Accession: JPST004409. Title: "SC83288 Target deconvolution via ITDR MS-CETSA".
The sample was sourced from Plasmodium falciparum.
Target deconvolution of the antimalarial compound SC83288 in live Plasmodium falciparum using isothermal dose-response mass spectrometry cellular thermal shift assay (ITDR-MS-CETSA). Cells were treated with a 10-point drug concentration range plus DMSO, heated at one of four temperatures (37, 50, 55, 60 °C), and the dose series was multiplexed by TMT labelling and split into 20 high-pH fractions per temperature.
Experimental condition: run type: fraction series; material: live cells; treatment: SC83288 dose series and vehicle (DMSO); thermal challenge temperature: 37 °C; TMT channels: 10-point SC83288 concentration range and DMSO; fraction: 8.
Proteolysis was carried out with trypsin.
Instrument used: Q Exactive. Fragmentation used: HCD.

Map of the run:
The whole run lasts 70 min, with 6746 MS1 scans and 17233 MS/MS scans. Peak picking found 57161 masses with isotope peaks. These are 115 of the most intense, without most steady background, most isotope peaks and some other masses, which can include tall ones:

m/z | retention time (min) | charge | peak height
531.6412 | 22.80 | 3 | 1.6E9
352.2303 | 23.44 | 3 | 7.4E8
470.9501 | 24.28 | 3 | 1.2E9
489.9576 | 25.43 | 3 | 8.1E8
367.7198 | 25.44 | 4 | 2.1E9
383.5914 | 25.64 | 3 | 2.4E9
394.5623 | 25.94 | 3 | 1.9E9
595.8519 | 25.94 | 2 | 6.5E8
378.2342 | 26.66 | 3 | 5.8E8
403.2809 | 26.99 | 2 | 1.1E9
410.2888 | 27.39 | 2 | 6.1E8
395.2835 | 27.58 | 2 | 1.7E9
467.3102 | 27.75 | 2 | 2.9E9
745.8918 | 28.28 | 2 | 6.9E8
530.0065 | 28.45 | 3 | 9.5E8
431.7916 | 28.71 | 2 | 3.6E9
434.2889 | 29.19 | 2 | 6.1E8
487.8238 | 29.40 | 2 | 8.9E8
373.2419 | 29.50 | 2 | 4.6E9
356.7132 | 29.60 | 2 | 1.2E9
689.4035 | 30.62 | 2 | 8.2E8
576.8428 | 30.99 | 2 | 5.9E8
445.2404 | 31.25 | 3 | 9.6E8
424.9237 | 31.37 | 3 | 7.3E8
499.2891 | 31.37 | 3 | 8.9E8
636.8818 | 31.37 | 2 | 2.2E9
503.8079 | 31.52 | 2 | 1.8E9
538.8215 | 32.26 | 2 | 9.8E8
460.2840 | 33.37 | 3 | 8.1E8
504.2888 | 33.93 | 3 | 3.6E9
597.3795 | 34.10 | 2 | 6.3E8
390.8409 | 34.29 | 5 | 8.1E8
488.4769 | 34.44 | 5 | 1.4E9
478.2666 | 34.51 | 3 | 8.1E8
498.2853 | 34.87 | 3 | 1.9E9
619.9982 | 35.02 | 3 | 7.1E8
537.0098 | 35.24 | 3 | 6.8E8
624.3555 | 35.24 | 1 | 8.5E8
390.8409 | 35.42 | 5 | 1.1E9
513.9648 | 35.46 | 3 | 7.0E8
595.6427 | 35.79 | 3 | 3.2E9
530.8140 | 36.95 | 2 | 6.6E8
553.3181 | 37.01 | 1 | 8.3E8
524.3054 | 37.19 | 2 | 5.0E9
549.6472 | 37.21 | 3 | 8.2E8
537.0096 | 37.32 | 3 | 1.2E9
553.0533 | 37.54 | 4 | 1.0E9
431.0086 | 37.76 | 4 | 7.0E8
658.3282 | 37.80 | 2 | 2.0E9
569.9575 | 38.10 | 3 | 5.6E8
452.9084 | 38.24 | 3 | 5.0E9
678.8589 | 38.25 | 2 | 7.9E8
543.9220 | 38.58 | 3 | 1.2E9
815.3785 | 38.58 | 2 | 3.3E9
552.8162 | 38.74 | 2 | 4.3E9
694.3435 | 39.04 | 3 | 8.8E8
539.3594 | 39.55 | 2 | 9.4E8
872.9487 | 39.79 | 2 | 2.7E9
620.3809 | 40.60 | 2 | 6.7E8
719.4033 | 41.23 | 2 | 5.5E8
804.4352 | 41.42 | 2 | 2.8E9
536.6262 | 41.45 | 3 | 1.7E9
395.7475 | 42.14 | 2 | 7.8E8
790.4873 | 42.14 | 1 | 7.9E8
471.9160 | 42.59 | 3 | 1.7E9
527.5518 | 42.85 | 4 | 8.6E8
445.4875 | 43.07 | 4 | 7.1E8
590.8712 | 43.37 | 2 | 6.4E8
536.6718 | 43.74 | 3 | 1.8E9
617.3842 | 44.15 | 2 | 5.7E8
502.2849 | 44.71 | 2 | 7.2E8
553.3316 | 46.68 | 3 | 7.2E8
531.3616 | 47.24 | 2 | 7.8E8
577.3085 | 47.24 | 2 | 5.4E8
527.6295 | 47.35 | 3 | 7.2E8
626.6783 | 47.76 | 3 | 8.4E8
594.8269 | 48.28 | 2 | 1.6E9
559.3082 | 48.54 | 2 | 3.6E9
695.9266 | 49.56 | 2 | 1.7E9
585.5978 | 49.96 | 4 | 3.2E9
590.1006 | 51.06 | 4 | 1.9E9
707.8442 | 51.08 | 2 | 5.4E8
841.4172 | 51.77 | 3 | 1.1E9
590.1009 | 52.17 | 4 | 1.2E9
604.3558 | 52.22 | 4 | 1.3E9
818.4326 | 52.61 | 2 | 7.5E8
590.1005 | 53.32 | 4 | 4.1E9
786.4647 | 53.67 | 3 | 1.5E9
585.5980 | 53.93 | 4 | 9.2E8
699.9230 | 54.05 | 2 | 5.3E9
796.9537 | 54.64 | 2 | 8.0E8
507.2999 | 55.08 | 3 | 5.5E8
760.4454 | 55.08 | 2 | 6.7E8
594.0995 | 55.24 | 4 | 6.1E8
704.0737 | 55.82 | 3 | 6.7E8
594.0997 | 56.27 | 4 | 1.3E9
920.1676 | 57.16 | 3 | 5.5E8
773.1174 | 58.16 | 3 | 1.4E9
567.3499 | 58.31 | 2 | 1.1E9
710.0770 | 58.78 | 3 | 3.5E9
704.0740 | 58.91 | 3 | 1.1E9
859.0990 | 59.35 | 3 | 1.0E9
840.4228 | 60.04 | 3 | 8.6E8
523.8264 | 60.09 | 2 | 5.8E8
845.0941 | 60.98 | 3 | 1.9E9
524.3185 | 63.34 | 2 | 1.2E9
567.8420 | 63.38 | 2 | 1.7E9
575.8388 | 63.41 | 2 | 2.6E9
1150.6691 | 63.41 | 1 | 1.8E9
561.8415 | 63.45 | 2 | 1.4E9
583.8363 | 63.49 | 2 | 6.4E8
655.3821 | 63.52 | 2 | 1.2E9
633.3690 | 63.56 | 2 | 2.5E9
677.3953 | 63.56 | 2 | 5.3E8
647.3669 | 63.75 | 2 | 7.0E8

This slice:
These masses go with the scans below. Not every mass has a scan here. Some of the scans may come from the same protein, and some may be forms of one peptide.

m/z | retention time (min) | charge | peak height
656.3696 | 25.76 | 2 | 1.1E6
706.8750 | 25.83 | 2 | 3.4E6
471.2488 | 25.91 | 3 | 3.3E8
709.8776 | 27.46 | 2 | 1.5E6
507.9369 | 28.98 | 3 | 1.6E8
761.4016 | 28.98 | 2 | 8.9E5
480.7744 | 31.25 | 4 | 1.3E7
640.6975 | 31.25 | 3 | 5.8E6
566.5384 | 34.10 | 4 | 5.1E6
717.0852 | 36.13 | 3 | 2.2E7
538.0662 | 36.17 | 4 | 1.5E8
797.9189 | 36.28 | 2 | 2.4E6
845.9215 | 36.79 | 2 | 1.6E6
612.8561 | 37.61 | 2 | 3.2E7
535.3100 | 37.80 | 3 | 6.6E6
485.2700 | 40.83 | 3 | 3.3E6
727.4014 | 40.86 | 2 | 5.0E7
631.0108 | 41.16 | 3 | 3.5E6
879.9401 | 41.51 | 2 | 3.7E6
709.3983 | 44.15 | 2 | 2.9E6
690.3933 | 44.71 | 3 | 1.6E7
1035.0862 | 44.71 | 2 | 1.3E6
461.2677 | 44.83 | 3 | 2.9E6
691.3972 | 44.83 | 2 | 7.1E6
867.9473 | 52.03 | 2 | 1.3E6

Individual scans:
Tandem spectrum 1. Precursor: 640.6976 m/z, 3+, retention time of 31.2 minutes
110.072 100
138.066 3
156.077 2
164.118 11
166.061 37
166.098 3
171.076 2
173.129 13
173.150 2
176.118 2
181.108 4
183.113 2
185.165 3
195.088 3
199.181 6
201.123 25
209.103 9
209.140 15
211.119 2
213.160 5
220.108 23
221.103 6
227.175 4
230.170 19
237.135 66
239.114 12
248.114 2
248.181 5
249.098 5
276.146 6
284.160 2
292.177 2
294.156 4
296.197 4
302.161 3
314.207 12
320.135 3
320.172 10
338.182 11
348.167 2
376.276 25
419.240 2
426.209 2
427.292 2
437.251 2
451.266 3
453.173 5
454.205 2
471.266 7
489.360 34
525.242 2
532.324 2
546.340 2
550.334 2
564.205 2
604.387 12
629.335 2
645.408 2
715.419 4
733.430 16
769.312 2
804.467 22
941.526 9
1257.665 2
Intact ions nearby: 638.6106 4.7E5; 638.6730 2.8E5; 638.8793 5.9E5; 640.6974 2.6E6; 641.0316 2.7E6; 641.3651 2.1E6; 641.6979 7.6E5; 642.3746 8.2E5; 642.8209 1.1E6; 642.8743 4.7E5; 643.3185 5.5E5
Sequence: VHTVLISTQHAEDIK[+229.1629] (almost certain, 99%)
Protein: S-adenosylmethionine synthase (MAT, Q9GN14)
Explained peaks:
m/z 110.072: imm(H)
m/z 173.129: internal-TV-CO
m/z 181.108: internal-HA-CO
m/z 183.113: internal-TV-H2O
m/z 185.165: internal-VL-CO
m/z 199.181: internal-LI-CO
m/z 201.123: internal-TV
m/z 209.103: internal-HA
m/z 209.140: a2
m/z 211.119: internal-HT-CO
m/z 213.160: internal-VL
m/z 221.103: internal-HT-H2O
m/z 227.175: internal-LI
m/z 230.170: intact tag
m/z 237.135: b2
m/z 239.114: internal-HT
m/z 296.197: internal-TVL-H2O
m/z 314.207: internal-TVL
m/z 320.172: b3-H2O
m/z 338.182: b3
m/z 376.276: y1
m/z 419.240: b4-H2O
m/z 427.292: internal-TVLI
m/z 437.251: b4
m/z 451.266: internal-HTVL
m/z 453.173: internal-HAED
m/z 454.205: internal-STQH
m/z 471.266: y6^2
m/z 489.360: y2
m/z 532.324: b5-H2O
m/z 550.334: b5
m/z 604.387: y3
m/z 629.335: y9^2
m/z 645.408: b6-H2O
m/z 715.419: y4-H2O
m/z 733.430: y4
m/z 804.467: y5
m/z 941.526: y6
m/z 1257.665: y9

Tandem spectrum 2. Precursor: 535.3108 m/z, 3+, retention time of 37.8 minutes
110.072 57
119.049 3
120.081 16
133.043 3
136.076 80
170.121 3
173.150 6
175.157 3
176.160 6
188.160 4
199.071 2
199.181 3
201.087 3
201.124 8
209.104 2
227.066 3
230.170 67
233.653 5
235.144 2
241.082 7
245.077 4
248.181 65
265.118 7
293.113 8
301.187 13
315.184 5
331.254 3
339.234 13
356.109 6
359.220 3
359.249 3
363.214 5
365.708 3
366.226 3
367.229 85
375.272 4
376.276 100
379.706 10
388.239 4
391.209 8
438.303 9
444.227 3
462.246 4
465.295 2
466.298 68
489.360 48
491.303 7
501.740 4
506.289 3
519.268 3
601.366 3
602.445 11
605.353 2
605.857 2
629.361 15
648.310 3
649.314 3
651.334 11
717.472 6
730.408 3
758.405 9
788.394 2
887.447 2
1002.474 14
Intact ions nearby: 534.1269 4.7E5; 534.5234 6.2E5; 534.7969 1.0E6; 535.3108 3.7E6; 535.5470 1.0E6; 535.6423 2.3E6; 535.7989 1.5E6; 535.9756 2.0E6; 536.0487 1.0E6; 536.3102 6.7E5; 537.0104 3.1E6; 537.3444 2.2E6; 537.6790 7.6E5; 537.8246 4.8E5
Sequence: [+229.1629]-HVYEEDLIK[+229.1629] (almost certain, 99%)
Protein: ubiquitinyl hydrolase 1 (PF3D7_1226800, Q8I5F0)
Explained peaks:
m/z 110.072: imm(H)
m/z 136.076: imm(Y)
m/z 227.066: internal-ED-H2O
m/z 230.170: intact tag
m/z 233.653: b2^2
m/z 245.077: internal-ED
m/z 265.118: internal-YE-CO
m/z 293.113: internal-YE
m/z 315.184: b3^2
m/z 339.234: a1
m/z 359.249: y1-NH3
m/z 367.229: b1
m/z 376.276: y1
m/z 379.706: b4^2
m/z 438.303: a2
m/z 444.227: b5^2
m/z 466.298: b2
m/z 489.360: y2
m/z 501.740: b6^2
m/z 601.366: a3
m/z 602.445: y3
m/z 629.361: b3
m/z 717.472: y4
m/z 730.408: a4
m/z 758.405: b4
m/z 887.447: b5
m/z 1002.474: b6

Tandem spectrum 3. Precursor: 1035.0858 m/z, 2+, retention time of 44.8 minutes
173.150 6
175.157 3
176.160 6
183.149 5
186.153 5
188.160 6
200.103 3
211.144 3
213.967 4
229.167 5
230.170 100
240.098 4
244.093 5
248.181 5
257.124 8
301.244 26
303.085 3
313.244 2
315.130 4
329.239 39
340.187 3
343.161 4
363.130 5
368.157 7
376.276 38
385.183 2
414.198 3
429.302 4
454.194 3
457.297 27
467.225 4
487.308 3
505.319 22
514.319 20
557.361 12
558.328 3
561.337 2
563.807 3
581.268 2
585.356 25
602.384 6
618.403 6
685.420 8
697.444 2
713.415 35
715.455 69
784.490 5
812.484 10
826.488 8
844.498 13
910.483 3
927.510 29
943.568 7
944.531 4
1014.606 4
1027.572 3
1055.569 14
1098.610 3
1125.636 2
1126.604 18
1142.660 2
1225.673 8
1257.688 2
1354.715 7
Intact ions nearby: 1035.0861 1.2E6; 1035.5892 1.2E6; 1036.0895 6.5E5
Sequence: [+229.1629]-VQGAQVDQAVEPLEK[+229.1629] (almost certain, 99%)
Protein: Merozoite-related surface protein 2 (C5HE53)
Explained peaks:
m/z 183.149: internal-PL-CO
m/z 200.103: internal-AQ
m/z 211.144: internal-PL
m/z 230.170: intact tag
m/z 244.093: internal-DQ
m/z 257.124: internal-QGA
m/z 301.244: a1
m/z 315.130: internal-DQA
m/z 329.239: b1
m/z 340.187: internal-EPL
m/z 343.161: internal-QVD
m/z 376.276: y1
m/z 385.183: internal-QGAQ
m/z 414.198: internal-AQVD
m/z 429.302: a2
m/z 457.297: b2
m/z 487.308: y2-H2O
m/z 505.319: y2
m/z 514.319: b3
m/z 557.361: a4
m/z 585.356: b4
m/z 618.403: y3
m/z 685.420: a5
m/z 697.444: y4-H2O
m/z 713.415: b5
m/z 715.455: y4
m/z 784.490: a6
m/z 812.484: b6
m/z 826.488: y5-H2O
m/z 844.498: y5
m/z 910.483: b7-NH3
m/z 927.510: b7
m/z 943.568: y6
m/z 1014.606: y7
m/z 1027.572: a8
m/z 1055.569: b8
m/z 1098.610: a9
m/z 1125.636: y8-NH3
m/z 1126.604: b9
m/z 1142.660: y8
m/z 1225.673: b10
m/z 1257.688: y9
m/z 1354.715: b11

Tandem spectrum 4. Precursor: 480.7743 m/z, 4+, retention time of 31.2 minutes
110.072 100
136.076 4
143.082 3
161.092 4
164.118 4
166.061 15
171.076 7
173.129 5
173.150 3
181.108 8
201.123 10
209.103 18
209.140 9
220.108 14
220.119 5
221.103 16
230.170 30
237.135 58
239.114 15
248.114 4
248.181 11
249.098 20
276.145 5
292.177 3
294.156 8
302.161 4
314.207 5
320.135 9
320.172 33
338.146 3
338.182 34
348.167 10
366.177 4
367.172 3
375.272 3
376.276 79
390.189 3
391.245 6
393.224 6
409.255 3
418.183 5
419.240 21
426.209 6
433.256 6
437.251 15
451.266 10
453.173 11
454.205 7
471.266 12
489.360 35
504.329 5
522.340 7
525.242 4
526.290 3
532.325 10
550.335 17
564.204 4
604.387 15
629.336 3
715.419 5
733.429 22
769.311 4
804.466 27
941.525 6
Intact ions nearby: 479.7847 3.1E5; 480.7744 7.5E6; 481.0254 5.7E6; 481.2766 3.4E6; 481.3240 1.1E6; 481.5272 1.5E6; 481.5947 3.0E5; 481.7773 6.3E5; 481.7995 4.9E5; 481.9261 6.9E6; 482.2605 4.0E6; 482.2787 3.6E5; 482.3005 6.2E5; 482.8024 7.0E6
The same neutral mass as scan 1, at another charge and at about the same time. The peaks in common include scan 1's y1, y2, y3, y4, y5, y6, y6^2 and y9^2.
Sequence: VHTVLISTQHAEDIK[+229.1629] (almost certain, 99%)
Protein: S-adenosylmethionine synthase (MAT, Q9GN14)
Explained peaks:
m/z 110.072: imm(H)
m/z 173.129: internal-TV-CO
m/z 181.108: internal-HA-CO
m/z 201.123: internal-TV
m/z 209.103: internal-HA
m/z 209.140: a2
m/z 221.103: internal-HT-H2O
m/z 230.170: intact tag
m/z 237.135: b2
m/z 239.114: internal-HT
m/z 314.207: internal-TVL
m/z 320.135: internal-HAE-H2O
m/z 320.172: b3-H2O
m/z 338.146: internal-HAE
m/z 338.182: b3
m/z 367.172: internal-TQH
m/z 376.276: y1
m/z 409.255: a4
m/z 419.240: b4-H2O
m/z 437.251: b4
m/z 451.266: internal-HTVL
m/z 453.173: internal-HAED
m/z 454.205: internal-STQH
m/z 471.266: y6^2
m/z 489.360: y2
m/z 522.340: a5
m/z 526.290: y7-H2O^2
m/z 532.325: b5-H2O
m/z 550.335: b5
m/z 604.387: y3
m/z 629.336: y9^2
m/z 715.419: y4-H2O
m/z 733.429: y4
m/z 804.466: y5
m/z 941.525: y6

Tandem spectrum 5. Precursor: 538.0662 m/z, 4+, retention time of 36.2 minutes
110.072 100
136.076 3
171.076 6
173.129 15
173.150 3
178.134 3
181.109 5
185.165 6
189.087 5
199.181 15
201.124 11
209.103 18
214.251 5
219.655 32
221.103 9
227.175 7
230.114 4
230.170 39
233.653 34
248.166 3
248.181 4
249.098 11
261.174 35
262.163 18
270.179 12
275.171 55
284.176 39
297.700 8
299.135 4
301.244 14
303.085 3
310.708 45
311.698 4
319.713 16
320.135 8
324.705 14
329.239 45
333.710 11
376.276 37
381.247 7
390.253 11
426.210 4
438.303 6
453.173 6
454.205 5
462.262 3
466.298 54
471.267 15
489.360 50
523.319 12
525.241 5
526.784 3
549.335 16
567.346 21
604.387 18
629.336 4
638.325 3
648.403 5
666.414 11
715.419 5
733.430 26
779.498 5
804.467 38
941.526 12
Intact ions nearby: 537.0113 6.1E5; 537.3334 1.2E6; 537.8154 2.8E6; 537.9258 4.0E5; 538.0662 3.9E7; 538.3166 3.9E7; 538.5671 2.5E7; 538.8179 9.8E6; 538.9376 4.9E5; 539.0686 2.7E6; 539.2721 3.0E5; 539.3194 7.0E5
Compared with scan 1, the neutral mass is about 229.16 Da heavier. Shared peaks include scan 1's y1, y2, y3, y4, y5, y6, y6^2 and y9^2. Shifted by that mass: scan 1's b2 to 466.298, b3 to 567.346, b4 to 666.414, b5 to 779.498.
Sequence: [+229.1629]-VHTVLISTQHAEDIK[+229.1629] (almost certain, 99%)
Protein: S-adenosylmethionine synthase (MAT, Q9GN14)
Explained peaks:
m/z 110.072: imm(H)
m/z 171.076: internal-ST-H2O
m/z 173.129: internal-TV-CO
m/z 181.109: internal-HA-CO
m/z 189.087: internal-ST
m/z 199.181: internal-LI-CO
m/z 201.124: internal-TV
m/z 209.103: internal-HA
m/z 227.175: internal-LI
m/z 230.114: internal-TQ
m/z 230.170: intact tag
m/z 233.653: b2^2
m/z 275.171: b3-H2O^2
m/z 284.176: b3^2
m/z 301.244: a1
m/z 324.705: b4-H2O^2
m/z 329.239: b1
m/z 333.710: b4^2
m/z 376.276: y1
m/z 381.247: b5-H2O^2
m/z 390.253: b5^2
m/z 438.303: a2
m/z 453.173: internal-HAED
m/z 454.205: internal-STQH
m/z 462.262: y6-H2O^2
m/z 466.298: b2
m/z 471.267: y6^2
m/z 489.360: y2
m/z 526.784: y7-NH3^2
m/z 549.335: b3-H2O
m/z 567.346: b3
m/z 604.387: y3
m/z 629.336: y9^2
m/z 648.403: b4-H2O
m/z 666.414: b4
m/z 715.419: y4-H2O
m/z 733.430: y4
m/z 779.498: b5
m/z 804.467: y5
m/z 941.526: y6

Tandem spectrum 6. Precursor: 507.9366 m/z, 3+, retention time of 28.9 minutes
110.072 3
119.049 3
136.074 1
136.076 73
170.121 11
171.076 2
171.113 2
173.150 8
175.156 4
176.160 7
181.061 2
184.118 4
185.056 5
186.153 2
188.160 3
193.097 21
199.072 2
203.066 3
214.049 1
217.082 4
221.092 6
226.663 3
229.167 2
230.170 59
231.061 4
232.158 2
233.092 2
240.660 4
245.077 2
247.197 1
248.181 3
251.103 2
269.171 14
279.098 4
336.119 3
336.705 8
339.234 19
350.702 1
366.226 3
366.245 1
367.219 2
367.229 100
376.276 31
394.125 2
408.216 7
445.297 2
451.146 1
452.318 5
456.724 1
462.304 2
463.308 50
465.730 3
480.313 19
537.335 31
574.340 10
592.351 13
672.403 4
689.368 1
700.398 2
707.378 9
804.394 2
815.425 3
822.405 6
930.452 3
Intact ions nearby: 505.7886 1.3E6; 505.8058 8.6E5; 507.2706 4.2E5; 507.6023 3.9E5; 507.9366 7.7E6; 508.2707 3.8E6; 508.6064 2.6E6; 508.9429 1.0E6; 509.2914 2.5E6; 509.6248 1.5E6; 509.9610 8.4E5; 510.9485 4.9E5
Sequence: [+229.1629]-HIGYDDESK[+229.1629] (almost certain, 99%)
Protein: S-adenosylmethionine synthase (MAT, Q9GN14)
Explained peaks:
m/z 110.072: imm(H)
m/z 136.076: imm(Y)
m/z 171.113: internal-IG
m/z 184.118: b1^2
m/z 193.097: internal-GY-CO
m/z 199.072: internal-ES-H2O
m/z 203.066: internal-DD-CO
m/z 217.082: internal-ES
m/z 221.092: internal-GY
m/z 230.170: intact tag
m/z 231.061: internal-DD
m/z 232.158: y2^2
m/z 240.660: b2^2
m/z 245.077: internal-DE
m/z 251.103: internal-YD-CO
m/z 269.171: b3^2
m/z 279.098: internal-YD
m/z 336.119: internal-GYD
m/z 339.234: a1
m/z 350.702: b4^2
m/z 367.229: b1
m/z 376.276: y1
m/z 394.125: internal-YDD
m/z 408.216: b5^2
m/z 445.297: y2-H2O
m/z 451.146: internal-GYDD
m/z 452.318: a2
m/z 456.724: b6-H2O^2
m/z 462.304: b2-H2O
m/z 463.308: y2
m/z 465.730: b6^2
m/z 480.313: b2
m/z 537.335: b3
m/z 574.340: y3-H2O
m/z 592.351: y3
m/z 672.403: a4
m/z 689.368: y4-H2O
m/z 700.398: b4
m/z 707.378: y4
m/z 804.394: y5-H2O
m/z 815.425: b5
m/z 822.405: y5
m/z 930.452: b6

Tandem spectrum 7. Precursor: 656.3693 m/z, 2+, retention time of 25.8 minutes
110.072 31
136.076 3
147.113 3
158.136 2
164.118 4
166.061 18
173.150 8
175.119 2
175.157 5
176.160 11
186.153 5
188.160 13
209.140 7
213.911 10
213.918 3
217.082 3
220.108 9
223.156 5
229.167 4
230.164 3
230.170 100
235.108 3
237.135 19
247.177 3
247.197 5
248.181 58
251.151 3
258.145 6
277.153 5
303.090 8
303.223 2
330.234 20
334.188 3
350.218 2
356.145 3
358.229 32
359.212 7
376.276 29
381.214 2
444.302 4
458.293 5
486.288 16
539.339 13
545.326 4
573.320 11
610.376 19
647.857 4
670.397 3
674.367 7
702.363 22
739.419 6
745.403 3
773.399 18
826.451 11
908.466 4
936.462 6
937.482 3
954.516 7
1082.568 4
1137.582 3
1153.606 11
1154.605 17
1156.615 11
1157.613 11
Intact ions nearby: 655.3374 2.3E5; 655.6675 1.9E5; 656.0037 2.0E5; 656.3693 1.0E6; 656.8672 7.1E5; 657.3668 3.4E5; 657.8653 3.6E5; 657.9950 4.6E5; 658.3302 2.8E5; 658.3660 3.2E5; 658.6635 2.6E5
Sequence: [+229.1629]-QQSEAYK[+229.1629] (almost certain, 99%)
Protein: Uncharacterized protein (PF3D7_1214900, Q8I5Q7)
Explained peaks:
m/z 136.076: imm(Y)
m/z 230.170: intact tag
m/z 330.234: a1
m/z 358.229: b1
m/z 376.276: y1
m/z 458.293: a2
m/z 486.288: b2
m/z 539.339: y2
m/z 545.326: a3
m/z 573.320: b3
m/z 610.376: y3
m/z 647.857: prec-NH3^2
m/z 674.367: a4
m/z 702.363: b4
m/z 739.419: y4
m/z 745.403: a5
m/z 773.399: b5
m/z 826.451: y5
m/z 908.466: a6
m/z 936.462: b6
m/z 937.482: y6-NH3
m/z 954.516: y6

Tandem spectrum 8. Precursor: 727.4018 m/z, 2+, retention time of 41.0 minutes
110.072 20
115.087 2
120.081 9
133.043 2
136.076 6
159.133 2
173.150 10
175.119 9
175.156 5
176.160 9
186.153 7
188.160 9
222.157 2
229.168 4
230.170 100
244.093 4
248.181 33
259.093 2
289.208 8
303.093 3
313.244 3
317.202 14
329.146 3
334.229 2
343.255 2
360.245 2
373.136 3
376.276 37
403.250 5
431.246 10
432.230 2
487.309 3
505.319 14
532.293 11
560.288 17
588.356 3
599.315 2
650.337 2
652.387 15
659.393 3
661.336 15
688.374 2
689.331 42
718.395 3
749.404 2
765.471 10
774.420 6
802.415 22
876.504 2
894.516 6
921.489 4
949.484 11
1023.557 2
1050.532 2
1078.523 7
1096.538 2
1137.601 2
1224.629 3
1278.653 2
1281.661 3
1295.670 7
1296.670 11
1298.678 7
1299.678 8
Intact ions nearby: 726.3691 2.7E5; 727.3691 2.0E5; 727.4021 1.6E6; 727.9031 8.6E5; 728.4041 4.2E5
Sequence: [+229.1629]-SNEELFEK[+229.1629] (almost certain, 99%)
Protein: 26S proteasome regulatory subunit RPN6 (PF3D7_1402300, Q8IM66)
Explained peaks:
m/z 120.081: imm(F)
m/z 230.170: intact tag
m/z 244.093: internal-NE
m/z 259.093: internal-EE
m/z 289.208: a1
m/z 317.202: b1
m/z 373.136: internal-NEE
m/z 376.276: y1
m/z 403.250: a2
m/z 431.246: b2
m/z 487.309: y2-H2O
m/z 505.319: y2
m/z 532.293: a3
m/z 560.288: b3
m/z 652.387: y3
m/z 661.336: a4
m/z 689.331: b4
m/z 718.395: prec-H2O^2
m/z 765.471: y4
m/z 774.420: a5
m/z 802.415: b5
m/z 876.504: y5-H2O
m/z 894.516: y5
m/z 921.489: a6
m/z 949.484: b6
m/z 1023.557: y6
m/z 1050.532: a7
m/z 1078.523: b7
m/z 1137.601: y7

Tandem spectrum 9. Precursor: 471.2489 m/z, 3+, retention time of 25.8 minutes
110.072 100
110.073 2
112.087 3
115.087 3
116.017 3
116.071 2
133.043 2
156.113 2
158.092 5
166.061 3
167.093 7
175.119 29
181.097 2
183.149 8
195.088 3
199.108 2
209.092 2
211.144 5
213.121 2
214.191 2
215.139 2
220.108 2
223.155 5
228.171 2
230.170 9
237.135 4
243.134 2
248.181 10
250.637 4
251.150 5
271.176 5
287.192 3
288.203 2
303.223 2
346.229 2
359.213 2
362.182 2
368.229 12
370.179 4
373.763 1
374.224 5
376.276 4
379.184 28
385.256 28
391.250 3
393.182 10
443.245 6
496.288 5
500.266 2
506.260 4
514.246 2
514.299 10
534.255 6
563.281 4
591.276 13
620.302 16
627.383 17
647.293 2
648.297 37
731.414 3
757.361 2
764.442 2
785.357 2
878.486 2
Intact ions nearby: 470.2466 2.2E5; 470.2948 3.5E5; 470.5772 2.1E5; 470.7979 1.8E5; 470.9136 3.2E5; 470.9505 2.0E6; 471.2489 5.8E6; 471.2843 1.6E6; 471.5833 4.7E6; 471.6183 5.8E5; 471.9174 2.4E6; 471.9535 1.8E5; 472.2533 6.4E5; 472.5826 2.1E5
Sequence: [+229.1629]-GSC[+57.0215]GGHLEPLR (almost certain, 99%)
Protein: S-adenosylmethionine synthase (MAT, Q9GN14)
Explained peaks:
m/z 110.072: imm(H)
m/z 112.087: imm(R-NH3)
m/z 133.043: imm(C(cam))
m/z 158.092: y1-NH3
m/z 167.093: internal-GH-CO
m/z 175.119: y1
m/z 183.149: internal-PL-CO
m/z 195.088: internal-GH
m/z 211.144: internal-PL
m/z 215.139: internal-LE-CO
m/z 223.155: internal-HL-CO
m/z 230.170: intact tag
m/z 243.134: internal-LE
m/z 251.150: internal-HL
m/z 271.176: y2-NH3
m/z 287.192: b1
m/z 288.203: y2
m/z 346.229: a2
m/z 368.229: y3-NH3
m/z 374.224: b2
m/z 385.256: y3
m/z 393.182: b6^2
m/z 496.288: y4-H2O
m/z 506.260: a3
m/z 514.246: b8^2
m/z 514.299: y4
m/z 534.255: b3
m/z 563.281: y10^2
m/z 591.276: b4
m/z 620.302: a5
m/z 627.383: y5
m/z 648.297: b5
m/z 757.361: a6
m/z 764.442: y6
m/z 785.357: b6
m/z 878.486: y8

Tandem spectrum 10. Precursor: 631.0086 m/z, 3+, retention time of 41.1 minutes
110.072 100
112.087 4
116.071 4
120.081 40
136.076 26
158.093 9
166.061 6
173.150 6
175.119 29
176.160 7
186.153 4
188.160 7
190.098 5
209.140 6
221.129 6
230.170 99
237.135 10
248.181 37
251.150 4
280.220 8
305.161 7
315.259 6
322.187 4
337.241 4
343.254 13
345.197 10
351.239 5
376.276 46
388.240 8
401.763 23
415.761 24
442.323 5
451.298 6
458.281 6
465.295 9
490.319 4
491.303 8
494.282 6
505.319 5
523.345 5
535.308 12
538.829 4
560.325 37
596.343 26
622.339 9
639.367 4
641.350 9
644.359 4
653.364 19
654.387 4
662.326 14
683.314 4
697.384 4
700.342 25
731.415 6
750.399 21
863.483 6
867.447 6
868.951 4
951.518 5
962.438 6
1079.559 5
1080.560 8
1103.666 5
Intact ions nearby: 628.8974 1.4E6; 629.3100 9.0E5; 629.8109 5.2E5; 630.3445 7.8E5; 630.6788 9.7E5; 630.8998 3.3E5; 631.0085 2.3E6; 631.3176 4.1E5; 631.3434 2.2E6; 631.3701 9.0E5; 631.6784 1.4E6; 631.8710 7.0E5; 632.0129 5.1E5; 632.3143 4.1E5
Sequence: [+229.1629]-K[+229.1629]NEVFN[+0.9840]NYTFR (almost certain, 99%)
Protein: Bifunctional dihydrofolate reductase-thymidylate synthase (dhfr-ts, C3S7P8)
Explained peaks:
m/z 112.087: imm(R-NH3)
m/z 120.081: imm(F)
m/z 136.076: imm(Y)
m/z 158.093: y1-NH3
m/z 175.119: y1
m/z 230.170: intact tag
m/z 305.161: y2-NH3
m/z 322.187: y2
m/z 351.239: b2^2
m/z 415.761: b3^2
m/z 465.295: b4^2
m/z 538.829: b5^2
m/z 596.343: b6^2
m/z 644.359: b7-H2O^2
m/z 653.364: b7^2
m/z 683.314: y5-NH3
m/z 700.342: y5
m/z 962.438: y7

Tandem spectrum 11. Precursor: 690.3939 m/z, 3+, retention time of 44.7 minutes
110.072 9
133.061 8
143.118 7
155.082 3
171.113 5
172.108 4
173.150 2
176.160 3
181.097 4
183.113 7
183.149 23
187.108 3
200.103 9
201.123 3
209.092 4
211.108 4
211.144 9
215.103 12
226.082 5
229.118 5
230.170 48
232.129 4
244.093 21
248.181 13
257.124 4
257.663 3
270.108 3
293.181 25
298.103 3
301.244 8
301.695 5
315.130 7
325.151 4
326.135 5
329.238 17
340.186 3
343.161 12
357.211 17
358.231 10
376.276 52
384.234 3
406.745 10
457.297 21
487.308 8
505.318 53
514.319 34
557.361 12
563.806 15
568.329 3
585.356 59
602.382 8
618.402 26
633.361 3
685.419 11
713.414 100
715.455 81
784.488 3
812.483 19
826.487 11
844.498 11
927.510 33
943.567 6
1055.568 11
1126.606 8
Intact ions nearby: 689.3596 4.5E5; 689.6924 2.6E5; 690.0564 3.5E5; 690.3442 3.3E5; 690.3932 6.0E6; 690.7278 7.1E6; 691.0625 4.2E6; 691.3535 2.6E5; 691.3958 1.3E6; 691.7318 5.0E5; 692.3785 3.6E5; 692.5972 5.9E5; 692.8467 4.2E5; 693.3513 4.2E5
Same neutral mass as scan 3, in a different charge state and at about the same time. Recurring here: that scan's b8, b9, y1, y2, y3, y4, y5 and y6.
Sequence: [+229.1629]-VQGAQVDQAVEPLEK[+229.1629] (almost certain, 99%)
Protein: Merozoite-related surface protein 2 (C5HE53)
Explained peaks:
m/z 143.118: internal-AV-CO
m/z 171.113: internal-AV
m/z 172.108: internal-AQ-CO
m/z 183.149: internal-PL-CO
m/z 187.108: internal-VD-CO
m/z 200.103: internal-AQ
m/z 201.123: internal-VE-CO
m/z 211.108: internal-VE-H2O
m/z 211.144: internal-PL
m/z 215.103: internal-VD
m/z 229.118: internal-VE
m/z 230.170: intact tag
m/z 244.093: internal-DQ
m/z 257.124: internal-QGA
m/z 301.244: a1
m/z 315.130: internal-DQA
m/z 329.238: b1
m/z 340.186: internal-EPL
m/z 343.161: internal-QVD
m/z 358.231: y4^2
m/z 376.276: y1
m/z 457.297: b2
m/z 487.308: y2-H2O
m/z 505.318: y2
m/z 514.319: b3
m/z 557.361: a4
m/z 568.329: b4-NH3
m/z 585.356: b4
m/z 618.402: y3
m/z 685.419: a5
m/z 713.414: b5
m/z 715.455: y4
m/z 784.488: a6
m/z 812.483: b6
m/z 826.487: y5-H2O
m/z 844.498: y5
m/z 927.510: b7
m/z 943.567: y6
m/z 1055.568: b8
m/z 1126.606: b9

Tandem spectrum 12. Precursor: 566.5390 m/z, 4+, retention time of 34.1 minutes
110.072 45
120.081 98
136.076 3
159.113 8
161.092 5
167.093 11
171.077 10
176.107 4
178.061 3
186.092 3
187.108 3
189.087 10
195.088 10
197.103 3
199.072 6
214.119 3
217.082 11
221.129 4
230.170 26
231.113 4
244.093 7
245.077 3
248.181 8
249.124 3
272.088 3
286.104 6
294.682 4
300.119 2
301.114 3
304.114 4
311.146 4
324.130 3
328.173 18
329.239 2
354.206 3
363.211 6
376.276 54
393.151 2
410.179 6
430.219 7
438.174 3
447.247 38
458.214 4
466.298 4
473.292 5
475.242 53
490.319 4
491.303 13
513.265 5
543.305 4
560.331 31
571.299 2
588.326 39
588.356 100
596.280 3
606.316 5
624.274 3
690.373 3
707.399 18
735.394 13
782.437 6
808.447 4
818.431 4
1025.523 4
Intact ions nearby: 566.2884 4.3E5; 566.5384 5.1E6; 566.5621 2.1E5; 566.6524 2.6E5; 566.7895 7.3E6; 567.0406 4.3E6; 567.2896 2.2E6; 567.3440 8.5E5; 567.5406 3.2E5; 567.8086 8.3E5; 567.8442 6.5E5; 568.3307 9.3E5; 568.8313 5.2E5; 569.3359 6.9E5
Sequence: RGNFLFTSESVNEGHPDK[+229.1629] (almost certain, 99%)
Protein: S-adenosylmethionine synthase (MAT, Q9GN14)
Explained peaks:
m/z 110.072: imm(H)
m/z 120.081: imm(F)
m/z 159.113: internal-SV-CO
m/z 161.092: internal-TS-CO
m/z 167.093: internal-GH-CO
m/z 171.077: internal-TS-H2O
m/z 187.108: internal-SV
m/z 189.087: internal-TS
m/z 195.088: internal-GH
m/z 197.103: b2-NH3
m/z 199.072: internal-SE-H2O
m/z 214.119: internal-VN
m/z 217.082: internal-SE
m/z 221.129: internal-FT-CO
m/z 230.170: intact tag
m/z 231.113: internal-FT-H2O
m/z 244.093: internal-NE
m/z 249.124: internal-FT
m/z 286.104: internal-SES-H2O
m/z 294.682: y3^2
m/z 301.114: internal-NEG
m/z 304.114: internal-SES
m/z 311.146: b3-NH3
m/z 324.130: internal-EGH
m/z 328.173: b3
m/z 354.206: y4-H2O^2
m/z 363.211: y4^2
m/z 376.276: y1
m/z 438.174: internal-NEGH
m/z 447.247: a4
m/z 458.214: b4-NH3
m/z 473.292: y2-H2O
m/z 475.242: b4
m/z 491.303: y2
m/z 513.265: y7^2
m/z 560.331: a5
m/z 571.299: b5-NH3
m/z 588.326: b5
m/z 588.356: y3
m/z 606.316: y9^2
m/z 707.399: y4-H2O
m/z 735.394: b6
m/z 782.437: y5
m/z 818.431: b7-H2O
m/z 1025.523: y7

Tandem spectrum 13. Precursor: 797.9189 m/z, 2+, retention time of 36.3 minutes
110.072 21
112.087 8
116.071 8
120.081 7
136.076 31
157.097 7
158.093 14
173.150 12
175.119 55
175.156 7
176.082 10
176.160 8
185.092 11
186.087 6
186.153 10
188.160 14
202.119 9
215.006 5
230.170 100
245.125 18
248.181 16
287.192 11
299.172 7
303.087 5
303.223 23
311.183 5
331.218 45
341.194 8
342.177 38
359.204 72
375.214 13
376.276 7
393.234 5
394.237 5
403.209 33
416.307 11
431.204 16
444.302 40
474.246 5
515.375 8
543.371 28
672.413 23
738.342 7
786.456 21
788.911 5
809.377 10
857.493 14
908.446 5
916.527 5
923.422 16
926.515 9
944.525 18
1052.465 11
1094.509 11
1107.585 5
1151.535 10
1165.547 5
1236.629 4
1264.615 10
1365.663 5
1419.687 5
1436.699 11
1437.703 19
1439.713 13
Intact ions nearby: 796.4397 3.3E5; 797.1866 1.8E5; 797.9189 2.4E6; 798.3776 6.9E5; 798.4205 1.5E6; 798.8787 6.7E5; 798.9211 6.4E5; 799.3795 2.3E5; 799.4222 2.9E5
Sequence: [+229.1629]-TLVENASYEPSR (almost certain, 99%)
Protein: DNA ligase (Lig1, Q8WQK1)
Explained peaks:
m/z 112.087: imm(R-NH3)
m/z 136.076: imm(Y)
m/z 157.097: internal-PS-CO
m/z 158.093: y1-NH3
m/z 175.119: y1
m/z 185.092: internal-PS
m/z 186.087: internal-NA
m/z 230.170: intact tag
m/z 245.125: y2-NH3
m/z 303.223: a1
m/z 331.218: b1
m/z 341.194: y3-H2O
m/z 342.177: y3-NH3
m/z 359.204: y3
m/z 416.307: a2
m/z 444.302: b2
m/z 515.375: a3
m/z 543.371: b3
m/z 672.413: b4
m/z 738.342: y6
m/z 786.456: b5
m/z 788.911: prec-H2O^2
m/z 809.377: y7
m/z 857.493: b6
m/z 916.527: a7
m/z 923.422: y8
m/z 926.515: b7-H2O
m/z 944.525: b7
m/z 1052.465: y9
m/z 1107.585: b8
m/z 1151.535: y10
m/z 1236.629: b9
m/z 1264.615: y11

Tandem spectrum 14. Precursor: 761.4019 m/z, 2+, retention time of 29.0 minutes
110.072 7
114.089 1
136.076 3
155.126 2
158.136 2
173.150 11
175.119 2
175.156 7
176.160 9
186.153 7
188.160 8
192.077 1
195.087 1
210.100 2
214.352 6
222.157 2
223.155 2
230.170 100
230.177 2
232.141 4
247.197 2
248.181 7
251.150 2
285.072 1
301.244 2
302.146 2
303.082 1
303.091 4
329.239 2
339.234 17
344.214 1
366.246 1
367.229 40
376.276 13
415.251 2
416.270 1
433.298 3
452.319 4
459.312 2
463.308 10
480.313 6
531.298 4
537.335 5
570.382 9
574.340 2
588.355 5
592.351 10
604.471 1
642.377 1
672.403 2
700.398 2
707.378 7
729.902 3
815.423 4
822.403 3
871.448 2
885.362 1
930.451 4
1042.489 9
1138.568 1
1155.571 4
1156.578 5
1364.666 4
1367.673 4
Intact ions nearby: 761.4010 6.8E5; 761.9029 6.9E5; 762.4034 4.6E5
The same neutral mass as scan 6, in a different charge state and at about the same time. The peaks in common include scan 6's b4, b5, b6, y1, y2, y3, y4 and y5.
Sequence: [+229.1629]-HIGYDDESK[+229.1629] (almost certain, 99%)
Protein: S-adenosylmethionine synthase (MAT, Q9GN14)
Explained peaks:
m/z 110.072: imm(H)
m/z 136.076: imm(Y)
m/z 230.170: intact tag
m/z 339.234: a1
m/z 367.229: b1
m/z 376.276: y1
m/z 452.319: a2
m/z 463.308: y2
m/z 480.313: b2
m/z 537.335: b3
m/z 574.340: y3-H2O
m/z 592.351: y3
m/z 672.403: a4
m/z 700.398: b4
m/z 707.378: y4
m/z 815.423: b5
m/z 822.403: y5
m/z 930.451: b6
m/z 1042.489: y7
m/z 1155.571: y8
m/z 1156.578: y8 iso1

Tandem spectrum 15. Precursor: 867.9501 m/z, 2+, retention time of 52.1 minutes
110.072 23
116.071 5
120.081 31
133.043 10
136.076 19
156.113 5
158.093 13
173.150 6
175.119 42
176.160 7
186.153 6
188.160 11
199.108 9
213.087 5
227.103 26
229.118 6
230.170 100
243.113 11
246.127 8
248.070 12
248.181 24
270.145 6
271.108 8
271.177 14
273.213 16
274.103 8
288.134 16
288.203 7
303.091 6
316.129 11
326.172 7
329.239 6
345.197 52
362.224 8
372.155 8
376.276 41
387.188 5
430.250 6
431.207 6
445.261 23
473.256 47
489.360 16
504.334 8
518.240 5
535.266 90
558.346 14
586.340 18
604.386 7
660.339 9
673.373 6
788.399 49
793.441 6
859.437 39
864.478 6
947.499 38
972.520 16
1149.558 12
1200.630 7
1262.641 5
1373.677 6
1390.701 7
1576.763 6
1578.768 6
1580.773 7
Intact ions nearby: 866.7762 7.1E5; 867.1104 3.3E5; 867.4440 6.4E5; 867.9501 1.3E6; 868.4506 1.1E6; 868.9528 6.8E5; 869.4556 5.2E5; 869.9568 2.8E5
Sequence: [+229.1629]-DQISDAILDSC[+57.0215]LR (almost certain, 99%)
Protein: S-adenosylmethionine synthase (MAT, Q9GN14)
Explained peaks:
m/z 133.043: imm(C(cam))
m/z 158.093: y1-NH3
m/z 175.119: y1
m/z 229.118: internal-LD
m/z 230.170: intact tag
m/z 248.070: internal-SC[+57.0215]
m/z 271.177: y2-NH3
m/z 274.103: internal-SDA
m/z 288.203: y2
m/z 345.197: b1
m/z 387.188: internal-ISDA
m/z 431.207: y3-NH3
m/z 445.261: a2
m/z 473.256: b2
m/z 518.240: y4-NH3
m/z 535.266: y4
m/z 558.346: a3
m/z 586.340: b3
m/z 673.373: b4
m/z 788.399: b5
m/z 859.437: b6
m/z 947.499: y8
m/z 972.520: b7
m/z 1149.558: y10
m/z 1200.630: b9
m/z 1262.641: y11
m/z 1373.677: y12-NH3
m/z 1390.701: y12

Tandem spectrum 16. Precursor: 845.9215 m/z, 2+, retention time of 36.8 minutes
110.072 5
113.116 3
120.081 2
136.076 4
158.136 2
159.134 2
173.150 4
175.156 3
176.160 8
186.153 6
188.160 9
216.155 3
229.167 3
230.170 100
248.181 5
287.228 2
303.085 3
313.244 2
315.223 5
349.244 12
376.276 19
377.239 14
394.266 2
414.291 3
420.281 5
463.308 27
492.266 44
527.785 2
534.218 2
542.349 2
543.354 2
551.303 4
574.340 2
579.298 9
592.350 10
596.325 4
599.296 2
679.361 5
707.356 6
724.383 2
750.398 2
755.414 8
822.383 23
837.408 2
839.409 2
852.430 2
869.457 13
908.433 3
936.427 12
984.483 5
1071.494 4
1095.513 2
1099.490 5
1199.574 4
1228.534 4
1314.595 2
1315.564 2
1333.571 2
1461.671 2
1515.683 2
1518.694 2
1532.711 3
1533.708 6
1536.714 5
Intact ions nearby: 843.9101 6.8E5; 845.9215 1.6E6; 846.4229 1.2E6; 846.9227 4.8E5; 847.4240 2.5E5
Sequence: [+229.1629]-FDSQDNYESK[+229.1629] (almost certain, 99%)
Protein: Merozoite-related surface protein 2 (C5HE53)
Explained peaks:
m/z 120.081: imm(F)
m/z 136.076: imm(Y)
m/z 230.170: intact tag
m/z 349.244: a1
m/z 376.276: y1
m/z 377.239: b1
m/z 463.308: y2
m/z 492.266: b2
m/z 551.303: a3
m/z 574.340: y3-H2O
m/z 579.298: b3
m/z 592.350: y3
m/z 679.361: a4
m/z 707.356: b4
m/z 755.414: y4
m/z 822.383: b5
m/z 837.408: prec-NH3^2
m/z 852.430: y5-NH3
m/z 869.457: y5
m/z 908.433: a6
m/z 936.427: b6
m/z 984.483: y6
m/z 1071.494: a7
m/z 1095.513: y7-NH3
m/z 1099.490: b7
m/z 1199.574: y8
m/z 1228.534: b8
m/z 1314.595: y9
m/z 1315.564: b9

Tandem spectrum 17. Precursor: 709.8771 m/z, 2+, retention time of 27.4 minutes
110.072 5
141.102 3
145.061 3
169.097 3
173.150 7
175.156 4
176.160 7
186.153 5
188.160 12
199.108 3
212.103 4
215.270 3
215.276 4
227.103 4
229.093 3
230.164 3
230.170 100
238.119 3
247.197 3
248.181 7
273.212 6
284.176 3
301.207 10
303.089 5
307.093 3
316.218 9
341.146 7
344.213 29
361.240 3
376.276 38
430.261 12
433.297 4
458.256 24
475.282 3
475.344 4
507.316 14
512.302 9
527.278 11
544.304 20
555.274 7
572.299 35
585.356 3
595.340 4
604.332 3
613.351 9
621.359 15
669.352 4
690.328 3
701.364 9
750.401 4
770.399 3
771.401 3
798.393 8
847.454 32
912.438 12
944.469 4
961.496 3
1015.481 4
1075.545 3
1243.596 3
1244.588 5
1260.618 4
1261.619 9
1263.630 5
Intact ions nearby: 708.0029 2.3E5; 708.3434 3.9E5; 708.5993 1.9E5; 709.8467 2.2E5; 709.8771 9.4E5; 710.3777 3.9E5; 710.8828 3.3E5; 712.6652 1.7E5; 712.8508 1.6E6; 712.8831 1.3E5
Sequence: [+229.1629]-NNNPENMK[+229.1629] (almost certain, 99%)
Protein: RNA helicase (A7U5X1)
Explained peaks:
m/z 199.108: internal-PE-CO
m/z 212.103: internal-NP
m/z 227.103: internal-PE
m/z 229.093: internal-NN
m/z 230.170: intact tag
m/z 316.218: a1
m/z 341.146: internal-NPE
m/z 344.213: b1
m/z 376.276: y1
m/z 430.261: a2
m/z 458.256: b2
m/z 507.316: y2
m/z 544.304: a3
m/z 555.274: b3-NH3
m/z 572.299: b3
m/z 604.332: y3-NH3
m/z 621.359: y3
m/z 669.352: b4
m/z 701.364: prec-NH3^2
m/z 750.401: y4
m/z 770.399: a5
m/z 798.393: b5
m/z 847.454: y5
m/z 912.438: b6
m/z 944.469: y6-NH3
m/z 961.496: y6
m/z 1075.545: y7

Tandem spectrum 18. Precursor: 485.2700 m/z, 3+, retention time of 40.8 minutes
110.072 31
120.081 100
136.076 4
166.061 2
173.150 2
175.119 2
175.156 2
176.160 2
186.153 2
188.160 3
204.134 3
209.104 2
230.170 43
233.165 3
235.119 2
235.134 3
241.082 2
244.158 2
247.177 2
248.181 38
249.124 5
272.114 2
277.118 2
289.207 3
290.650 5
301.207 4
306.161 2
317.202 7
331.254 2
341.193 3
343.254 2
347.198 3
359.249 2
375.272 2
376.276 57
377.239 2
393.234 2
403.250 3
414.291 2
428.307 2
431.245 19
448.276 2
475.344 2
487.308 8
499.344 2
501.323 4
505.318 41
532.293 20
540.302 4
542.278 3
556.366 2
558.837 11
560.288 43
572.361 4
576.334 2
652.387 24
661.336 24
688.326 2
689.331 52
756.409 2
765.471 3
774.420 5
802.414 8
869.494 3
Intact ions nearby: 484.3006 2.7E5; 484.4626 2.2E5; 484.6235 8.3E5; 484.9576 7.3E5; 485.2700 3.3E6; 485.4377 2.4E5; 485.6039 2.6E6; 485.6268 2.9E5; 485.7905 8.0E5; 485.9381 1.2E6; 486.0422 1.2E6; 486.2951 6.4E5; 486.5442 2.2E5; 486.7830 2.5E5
Same neutral mass as scan 8, at another charge and at about the same time. Recurring here: that scan's b2, b3, b4, b5, y1, y2, y3 and y4.
Sequence: [+229.1629]-SNEELFEK[+229.1629] (almost certain, 99%)
Protein: 26S proteasome regulatory subunit RPN6 (PF3D7_1402300, Q8IM66)
Explained peaks:
m/z 120.081: imm(F)
m/z 230.170: intact tag
m/z 244.158: y2-H2O^2
m/z 249.124: internal-FE-CO
m/z 277.118: internal-FE
m/z 289.207: a1
m/z 317.202: b1
m/z 359.249: y1-NH3
m/z 376.276: y1
m/z 403.250: a2
m/z 431.245: b2
m/z 487.308: y2-H2O
m/z 505.318: y2
m/z 532.293: a3
m/z 542.278: b3-H2O
m/z 560.288: b3
m/z 652.387: y3
m/z 661.336: a4
m/z 689.331: b4
m/z 765.471: y4
m/z 774.420: a5
m/z 802.414: b5

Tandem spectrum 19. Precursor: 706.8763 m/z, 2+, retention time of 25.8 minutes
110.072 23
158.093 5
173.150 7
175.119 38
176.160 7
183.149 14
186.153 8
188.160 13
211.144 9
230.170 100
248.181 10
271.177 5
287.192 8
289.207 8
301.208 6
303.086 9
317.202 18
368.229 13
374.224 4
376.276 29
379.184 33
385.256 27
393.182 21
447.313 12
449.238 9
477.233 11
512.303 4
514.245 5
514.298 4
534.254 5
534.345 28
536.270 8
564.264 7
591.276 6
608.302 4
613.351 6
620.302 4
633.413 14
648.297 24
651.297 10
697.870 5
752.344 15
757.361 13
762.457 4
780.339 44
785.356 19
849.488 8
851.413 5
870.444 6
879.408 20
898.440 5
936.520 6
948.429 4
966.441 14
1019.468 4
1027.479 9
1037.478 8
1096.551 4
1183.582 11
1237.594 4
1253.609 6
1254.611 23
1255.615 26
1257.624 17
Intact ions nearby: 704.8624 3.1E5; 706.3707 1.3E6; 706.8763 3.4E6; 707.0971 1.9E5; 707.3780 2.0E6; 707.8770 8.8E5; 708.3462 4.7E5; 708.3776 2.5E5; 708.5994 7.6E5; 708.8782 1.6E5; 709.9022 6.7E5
Sequence: [+229.1629]-GSC[+57.0215]GGHLEPLR selected as M+1 (highly likely, 90%)
Protein: S-adenosylmethionine synthase (MAT, Q9GN14)
Explained peaks:
m/z 110.072: imm(H)
m/z 158.093: y1-NH3
m/z 175.119: y1
m/z 230.170: intact tag
m/z 271.177: y2-NH3
m/z 287.192: b1
m/z 368.229: y3-NH3
m/z 374.224: b2
m/z 385.256: y3
m/z 393.182: b6^2
m/z 514.245: b8^2
m/z 514.298: y4
m/z 534.254: b3
m/z 591.276: b4
m/z 620.302: a5
m/z 648.297: b5
m/z 757.361: a6
m/z 785.356: b6
m/z 870.444: a7
m/z 898.440: b7
m/z 1027.479: b8

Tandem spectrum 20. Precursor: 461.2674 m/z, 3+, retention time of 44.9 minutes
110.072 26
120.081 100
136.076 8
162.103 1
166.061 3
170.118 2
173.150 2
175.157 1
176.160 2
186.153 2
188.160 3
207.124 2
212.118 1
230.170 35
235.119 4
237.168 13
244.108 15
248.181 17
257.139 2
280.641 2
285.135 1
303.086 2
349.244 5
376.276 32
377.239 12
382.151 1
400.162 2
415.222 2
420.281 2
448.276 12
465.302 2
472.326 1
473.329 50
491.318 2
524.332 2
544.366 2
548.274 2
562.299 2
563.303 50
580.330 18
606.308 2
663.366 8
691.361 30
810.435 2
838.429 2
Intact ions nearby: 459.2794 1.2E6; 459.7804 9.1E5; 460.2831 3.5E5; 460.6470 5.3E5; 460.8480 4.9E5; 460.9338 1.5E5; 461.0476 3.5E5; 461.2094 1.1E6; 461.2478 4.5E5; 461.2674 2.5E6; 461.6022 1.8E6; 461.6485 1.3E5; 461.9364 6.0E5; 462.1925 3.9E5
Sequence: [+229.1629]-FADQFAPK[+229.1629] (almost certain, 99%)
Protein: RNA helicase (A6N5Z1)
Explained peaks:
m/z 120.081: imm(F)
m/z 230.170: intact tag
m/z 237.168: y2^2
m/z 349.244: a1
m/z 376.276: y1
m/z 377.239: b1
m/z 420.281: a2
m/z 448.276: b2
m/z 473.329: y2
m/z 544.366: y3
m/z 563.303: b3
m/z 663.366: a4
m/z 691.361: b4
m/z 810.435: a5
m/z 838.429: b5

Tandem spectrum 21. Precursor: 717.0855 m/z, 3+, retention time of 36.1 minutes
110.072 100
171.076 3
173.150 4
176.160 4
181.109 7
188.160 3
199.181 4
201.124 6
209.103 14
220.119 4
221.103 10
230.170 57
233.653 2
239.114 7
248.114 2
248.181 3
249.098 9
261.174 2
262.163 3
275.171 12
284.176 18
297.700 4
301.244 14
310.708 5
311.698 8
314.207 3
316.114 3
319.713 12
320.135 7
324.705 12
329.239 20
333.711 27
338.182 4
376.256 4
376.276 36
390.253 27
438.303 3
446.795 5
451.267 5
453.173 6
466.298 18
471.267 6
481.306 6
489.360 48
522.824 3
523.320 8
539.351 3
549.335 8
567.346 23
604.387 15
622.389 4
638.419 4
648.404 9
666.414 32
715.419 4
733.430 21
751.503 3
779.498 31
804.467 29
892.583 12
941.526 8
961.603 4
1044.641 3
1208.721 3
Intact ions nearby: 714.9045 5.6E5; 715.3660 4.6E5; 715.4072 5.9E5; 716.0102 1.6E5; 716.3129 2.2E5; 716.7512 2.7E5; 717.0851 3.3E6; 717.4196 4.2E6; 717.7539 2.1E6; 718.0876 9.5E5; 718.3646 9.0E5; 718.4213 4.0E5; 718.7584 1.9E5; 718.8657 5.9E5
Same neutral mass as scan 5, at another charge and at about the same time. Recurring here: scan 5's b5^2, y1, y2, y3, y4, y5, y6 and y6^2.
Sequence: [+229.1629]-VHTVLISTQHAEDIK[+229.1629] (almost certain, 99%)
Protein: S-adenosylmethionine synthase (MAT, Q9GN14)
Explained peaks:
m/z 110.072: imm(H)
m/z 181.109: internal-HA-CO
m/z 201.124: internal-TV
m/z 209.103: internal-HA
m/z 221.103: internal-HT-H2O
m/z 230.170: intact tag
m/z 233.653: b2^2
m/z 239.114: internal-HT
m/z 275.171: b3-H2O^2
m/z 284.176: b3^2
m/z 301.244: a1
m/z 314.207: internal-TVL
m/z 316.114: internal-AED
m/z 324.705: b4-H2O^2
m/z 329.239: b1
m/z 333.711: b4^2
m/z 338.182: internal-HTV
m/z 376.276: y1
m/z 390.253: b5^2
m/z 438.303: a2
m/z 446.795: b6^2
m/z 451.267: internal-HTVL
m/z 453.173: internal-HAED
m/z 466.298: b2
m/z 471.267: y6^2
m/z 481.306: b7-H2O^2
m/z 489.360: y2
m/z 539.351: a3
m/z 549.335: b3-H2O
m/z 567.346: b3
m/z 604.387: y3
m/z 638.419: a4
m/z 648.404: b4-H2O
m/z 666.414: b4
m/z 715.419: y4-H2O
m/z 733.430: y4
m/z 751.503: a5
m/z 779.498: b5
m/z 804.467: y5
m/z 892.583: b6
m/z 941.526: y6
m/z 961.603: b7-H2O
m/z 1208.721: b9

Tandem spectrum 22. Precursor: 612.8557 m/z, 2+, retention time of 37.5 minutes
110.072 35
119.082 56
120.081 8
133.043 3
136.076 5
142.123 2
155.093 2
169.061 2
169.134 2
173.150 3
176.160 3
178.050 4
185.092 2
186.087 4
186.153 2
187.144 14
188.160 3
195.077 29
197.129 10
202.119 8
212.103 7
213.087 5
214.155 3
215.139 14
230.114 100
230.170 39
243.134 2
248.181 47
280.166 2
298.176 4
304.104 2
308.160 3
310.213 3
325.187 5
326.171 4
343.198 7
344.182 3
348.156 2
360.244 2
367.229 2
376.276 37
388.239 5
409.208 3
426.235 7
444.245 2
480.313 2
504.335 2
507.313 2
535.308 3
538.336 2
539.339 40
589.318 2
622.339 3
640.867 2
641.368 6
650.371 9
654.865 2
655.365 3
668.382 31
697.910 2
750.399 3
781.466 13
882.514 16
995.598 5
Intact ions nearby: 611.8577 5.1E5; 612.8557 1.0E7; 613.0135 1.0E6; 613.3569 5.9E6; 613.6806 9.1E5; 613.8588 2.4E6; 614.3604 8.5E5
Sequence: TQITIEYK[+229.1629] (highly likely, 90%) / TQITLEYK[+229.1629] (less likely, 5%)
The I/L forms fit the peaks equally well.
Protein: S-adenosylmethionine synthase (MAT, Q9GN14)
Explained peaks under the best match:
m/z 136.076: imm(Y)
m/z 187.144: internal-IT-CO
m/z 197.129: internal-IT-H2O
m/z 202.119: a2
m/z 212.103: b2-H2O
m/z 213.087: b2-NH3
m/z 215.139: internal-IT
m/z 230.114: b2
m/z 230.170: intact tag
m/z 243.134: internal-IE
m/z 325.187: b3-H2O
m/z 326.171: b3-NH3
m/z 343.198: b3
m/z 344.182: internal-TIE
m/z 376.276: y1
m/z 426.235: b4-H2O
m/z 444.245: b4
m/z 539.339: y2
m/z 650.371: y3-H2O
m/z 668.382: y3
m/z 781.466: y4
m/z 882.514: y5
m/z 995.598: y6

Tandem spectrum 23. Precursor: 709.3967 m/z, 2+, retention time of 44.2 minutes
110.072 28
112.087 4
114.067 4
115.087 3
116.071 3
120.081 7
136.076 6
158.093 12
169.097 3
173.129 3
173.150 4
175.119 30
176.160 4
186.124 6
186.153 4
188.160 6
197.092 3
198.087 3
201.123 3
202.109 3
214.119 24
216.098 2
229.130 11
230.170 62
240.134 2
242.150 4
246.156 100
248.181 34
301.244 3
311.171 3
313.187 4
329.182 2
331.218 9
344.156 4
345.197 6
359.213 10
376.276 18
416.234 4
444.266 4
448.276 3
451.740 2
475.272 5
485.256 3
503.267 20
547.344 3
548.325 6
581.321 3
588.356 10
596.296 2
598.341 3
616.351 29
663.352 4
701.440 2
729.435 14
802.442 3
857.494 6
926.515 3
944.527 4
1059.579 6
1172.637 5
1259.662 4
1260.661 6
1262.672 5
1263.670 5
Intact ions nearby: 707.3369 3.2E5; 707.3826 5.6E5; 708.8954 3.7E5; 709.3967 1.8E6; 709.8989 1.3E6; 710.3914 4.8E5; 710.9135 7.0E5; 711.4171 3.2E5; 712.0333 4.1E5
Sequence: [+229.1629]-EGSIIQSLDAR (almost certain, 99%)
Protein: WD repeat-containing protein 70, putative (PF3D7_1033500, Q8IJ73)
Explained peaks:
m/z 112.087: imm(R-NH3)
m/z 158.093: y1-NH3
m/z 173.129: internal-SI-CO
m/z 175.119: y1
m/z 198.087: internal-QS-H2O
m/z 201.123: internal-SI
m/z 216.098: internal-QS
m/z 229.130: y2-NH3
m/z 230.170: intact tag
m/z 242.150: internal-IQ
m/z 246.156: y2
m/z 311.171: internal-IQS-H2O
m/z 329.182: internal-IQS
m/z 331.218: a1
m/z 344.156: y3-NH3
m/z 359.213: b1
m/z 416.234: b2
m/z 475.272: a3
m/z 485.256: b3-H2O
m/z 503.267: b3
m/z 588.356: a4
m/z 598.341: b4-H2O
m/z 616.351: b4
m/z 701.440: a5
m/z 729.435: b5
m/z 802.442: y7
m/z 857.494: b6
m/z 926.515: b7-H2O
m/z 944.527: b7
m/z 1059.579: y10
m/z 1172.637: b9

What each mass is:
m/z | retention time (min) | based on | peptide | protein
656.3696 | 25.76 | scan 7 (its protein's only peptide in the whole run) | [+229.1629]-QQSEAYK[+229.1629] | Uncharacterized protein (Q8I5Q7) (rests on one peptide)
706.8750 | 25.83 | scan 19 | [+229.1629]-GSC[+57.0215]GGHLEPLR selected as M+1 | MAT
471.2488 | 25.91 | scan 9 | [+229.1629]-GSC[+57.0215]GGHLEPLR | MAT
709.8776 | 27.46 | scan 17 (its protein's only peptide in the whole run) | [+229.1629]-NNNPENMK[+229.1629] | RNA helicase (A7U5X1) (rests on one peptide)
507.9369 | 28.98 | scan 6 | [+229.1629]-HIGYDDESK[+229.1629] | MAT
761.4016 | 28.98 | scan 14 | [+229.1629]-HIGYDDESK[+229.1629] | MAT
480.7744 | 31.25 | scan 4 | VHTVLISTQHAEDIK[+229.1629] | MAT
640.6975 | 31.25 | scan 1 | VHTVLISTQHAEDIK[+229.1629] | MAT
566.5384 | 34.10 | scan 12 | RGNFLFTSESVNEGHPDK[+229.1629] | MAT
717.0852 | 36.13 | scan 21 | [+229.1629]-VHTVLISTQHAEDIK[+229.1629] | MAT
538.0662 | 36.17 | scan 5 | [+229.1629]-VHTVLISTQHAEDIK[+229.1629] | MAT
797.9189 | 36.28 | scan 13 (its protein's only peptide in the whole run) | [+229.1629]-TLVENASYEPSR | Lig1 (rests on one peptide)
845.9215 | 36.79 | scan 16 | [+229.1629]-FDSQDNYESK[+229.1629] | Merozoite-related surface protein 2 (C5HE53)
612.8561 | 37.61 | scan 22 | TQITIEYK[+229.1629] | MAT
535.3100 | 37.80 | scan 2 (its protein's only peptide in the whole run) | [+229.1629]-HVYEEDLIK[+229.1629] | ubiquitinyl hydrolase 1 (Q8I5F0) (rests on one peptide)
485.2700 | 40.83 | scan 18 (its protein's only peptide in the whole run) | [+229.1629]-SNEELFEK[+229.1629] | 26S proteasome regulatory subunit RPN6 (Q8IM66) (rests on one peptide)
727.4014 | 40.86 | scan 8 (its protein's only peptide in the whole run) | [+229.1629]-SNEELFEK[+229.1629] | 26S proteasome regulatory subunit RPN6 (Q8IM66) (rests on one peptide)
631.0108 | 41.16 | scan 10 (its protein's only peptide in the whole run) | [+229.1629]-K[+229.1629]NEVFN[+0.9840]NYTFR | dhfr-ts (rests on one peptide)
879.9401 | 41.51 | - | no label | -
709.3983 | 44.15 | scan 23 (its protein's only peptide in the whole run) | [+229.1629]-EGSIIQSLDAR | WD repeat-containing protein 70, putative (Q8IJ73) (rests on one peptide)
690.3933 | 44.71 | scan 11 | [+229.1629]-VQGAQVDQAVEPLEK[+229.1629] | Merozoite-related surface protein 2 (C5HE53)
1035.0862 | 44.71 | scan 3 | [+229.1629]-VQGAQVDQAVEPLEK[+229.1629] | Merozoite-related surface protein 2 (C5HE53)
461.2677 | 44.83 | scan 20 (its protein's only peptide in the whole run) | [+229.1629]-FADQFAPK[+229.1629] | RNA helicase (A6N5Z1) (rests on one peptide)
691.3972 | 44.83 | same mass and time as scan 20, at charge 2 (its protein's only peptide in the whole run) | [+229.1629]-FADQFAPK[+229.1629] | RNA helicase (A6N5Z1) (rests on one peptide)
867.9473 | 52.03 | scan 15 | [+229.1629]-DQISDAILDSC[+57.0215]LR | MAT

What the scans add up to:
- Scans 1, 4, 5, 6, 9, 12, 14, 15, 19, 21 and 22: 6 peptides of S-adenosylmethionine synthase (MAT, Q9GN14). These scans cover residues 8-25, 28-40, 82-90, 175-182 and 185-210 of its 402 residues.
- Scans 3, 11 and 16: 2 peptides of Merozoite-related surface protein 2 (C5HE53). These scans cover residues 54-63 and 106-120 of its 281 residues.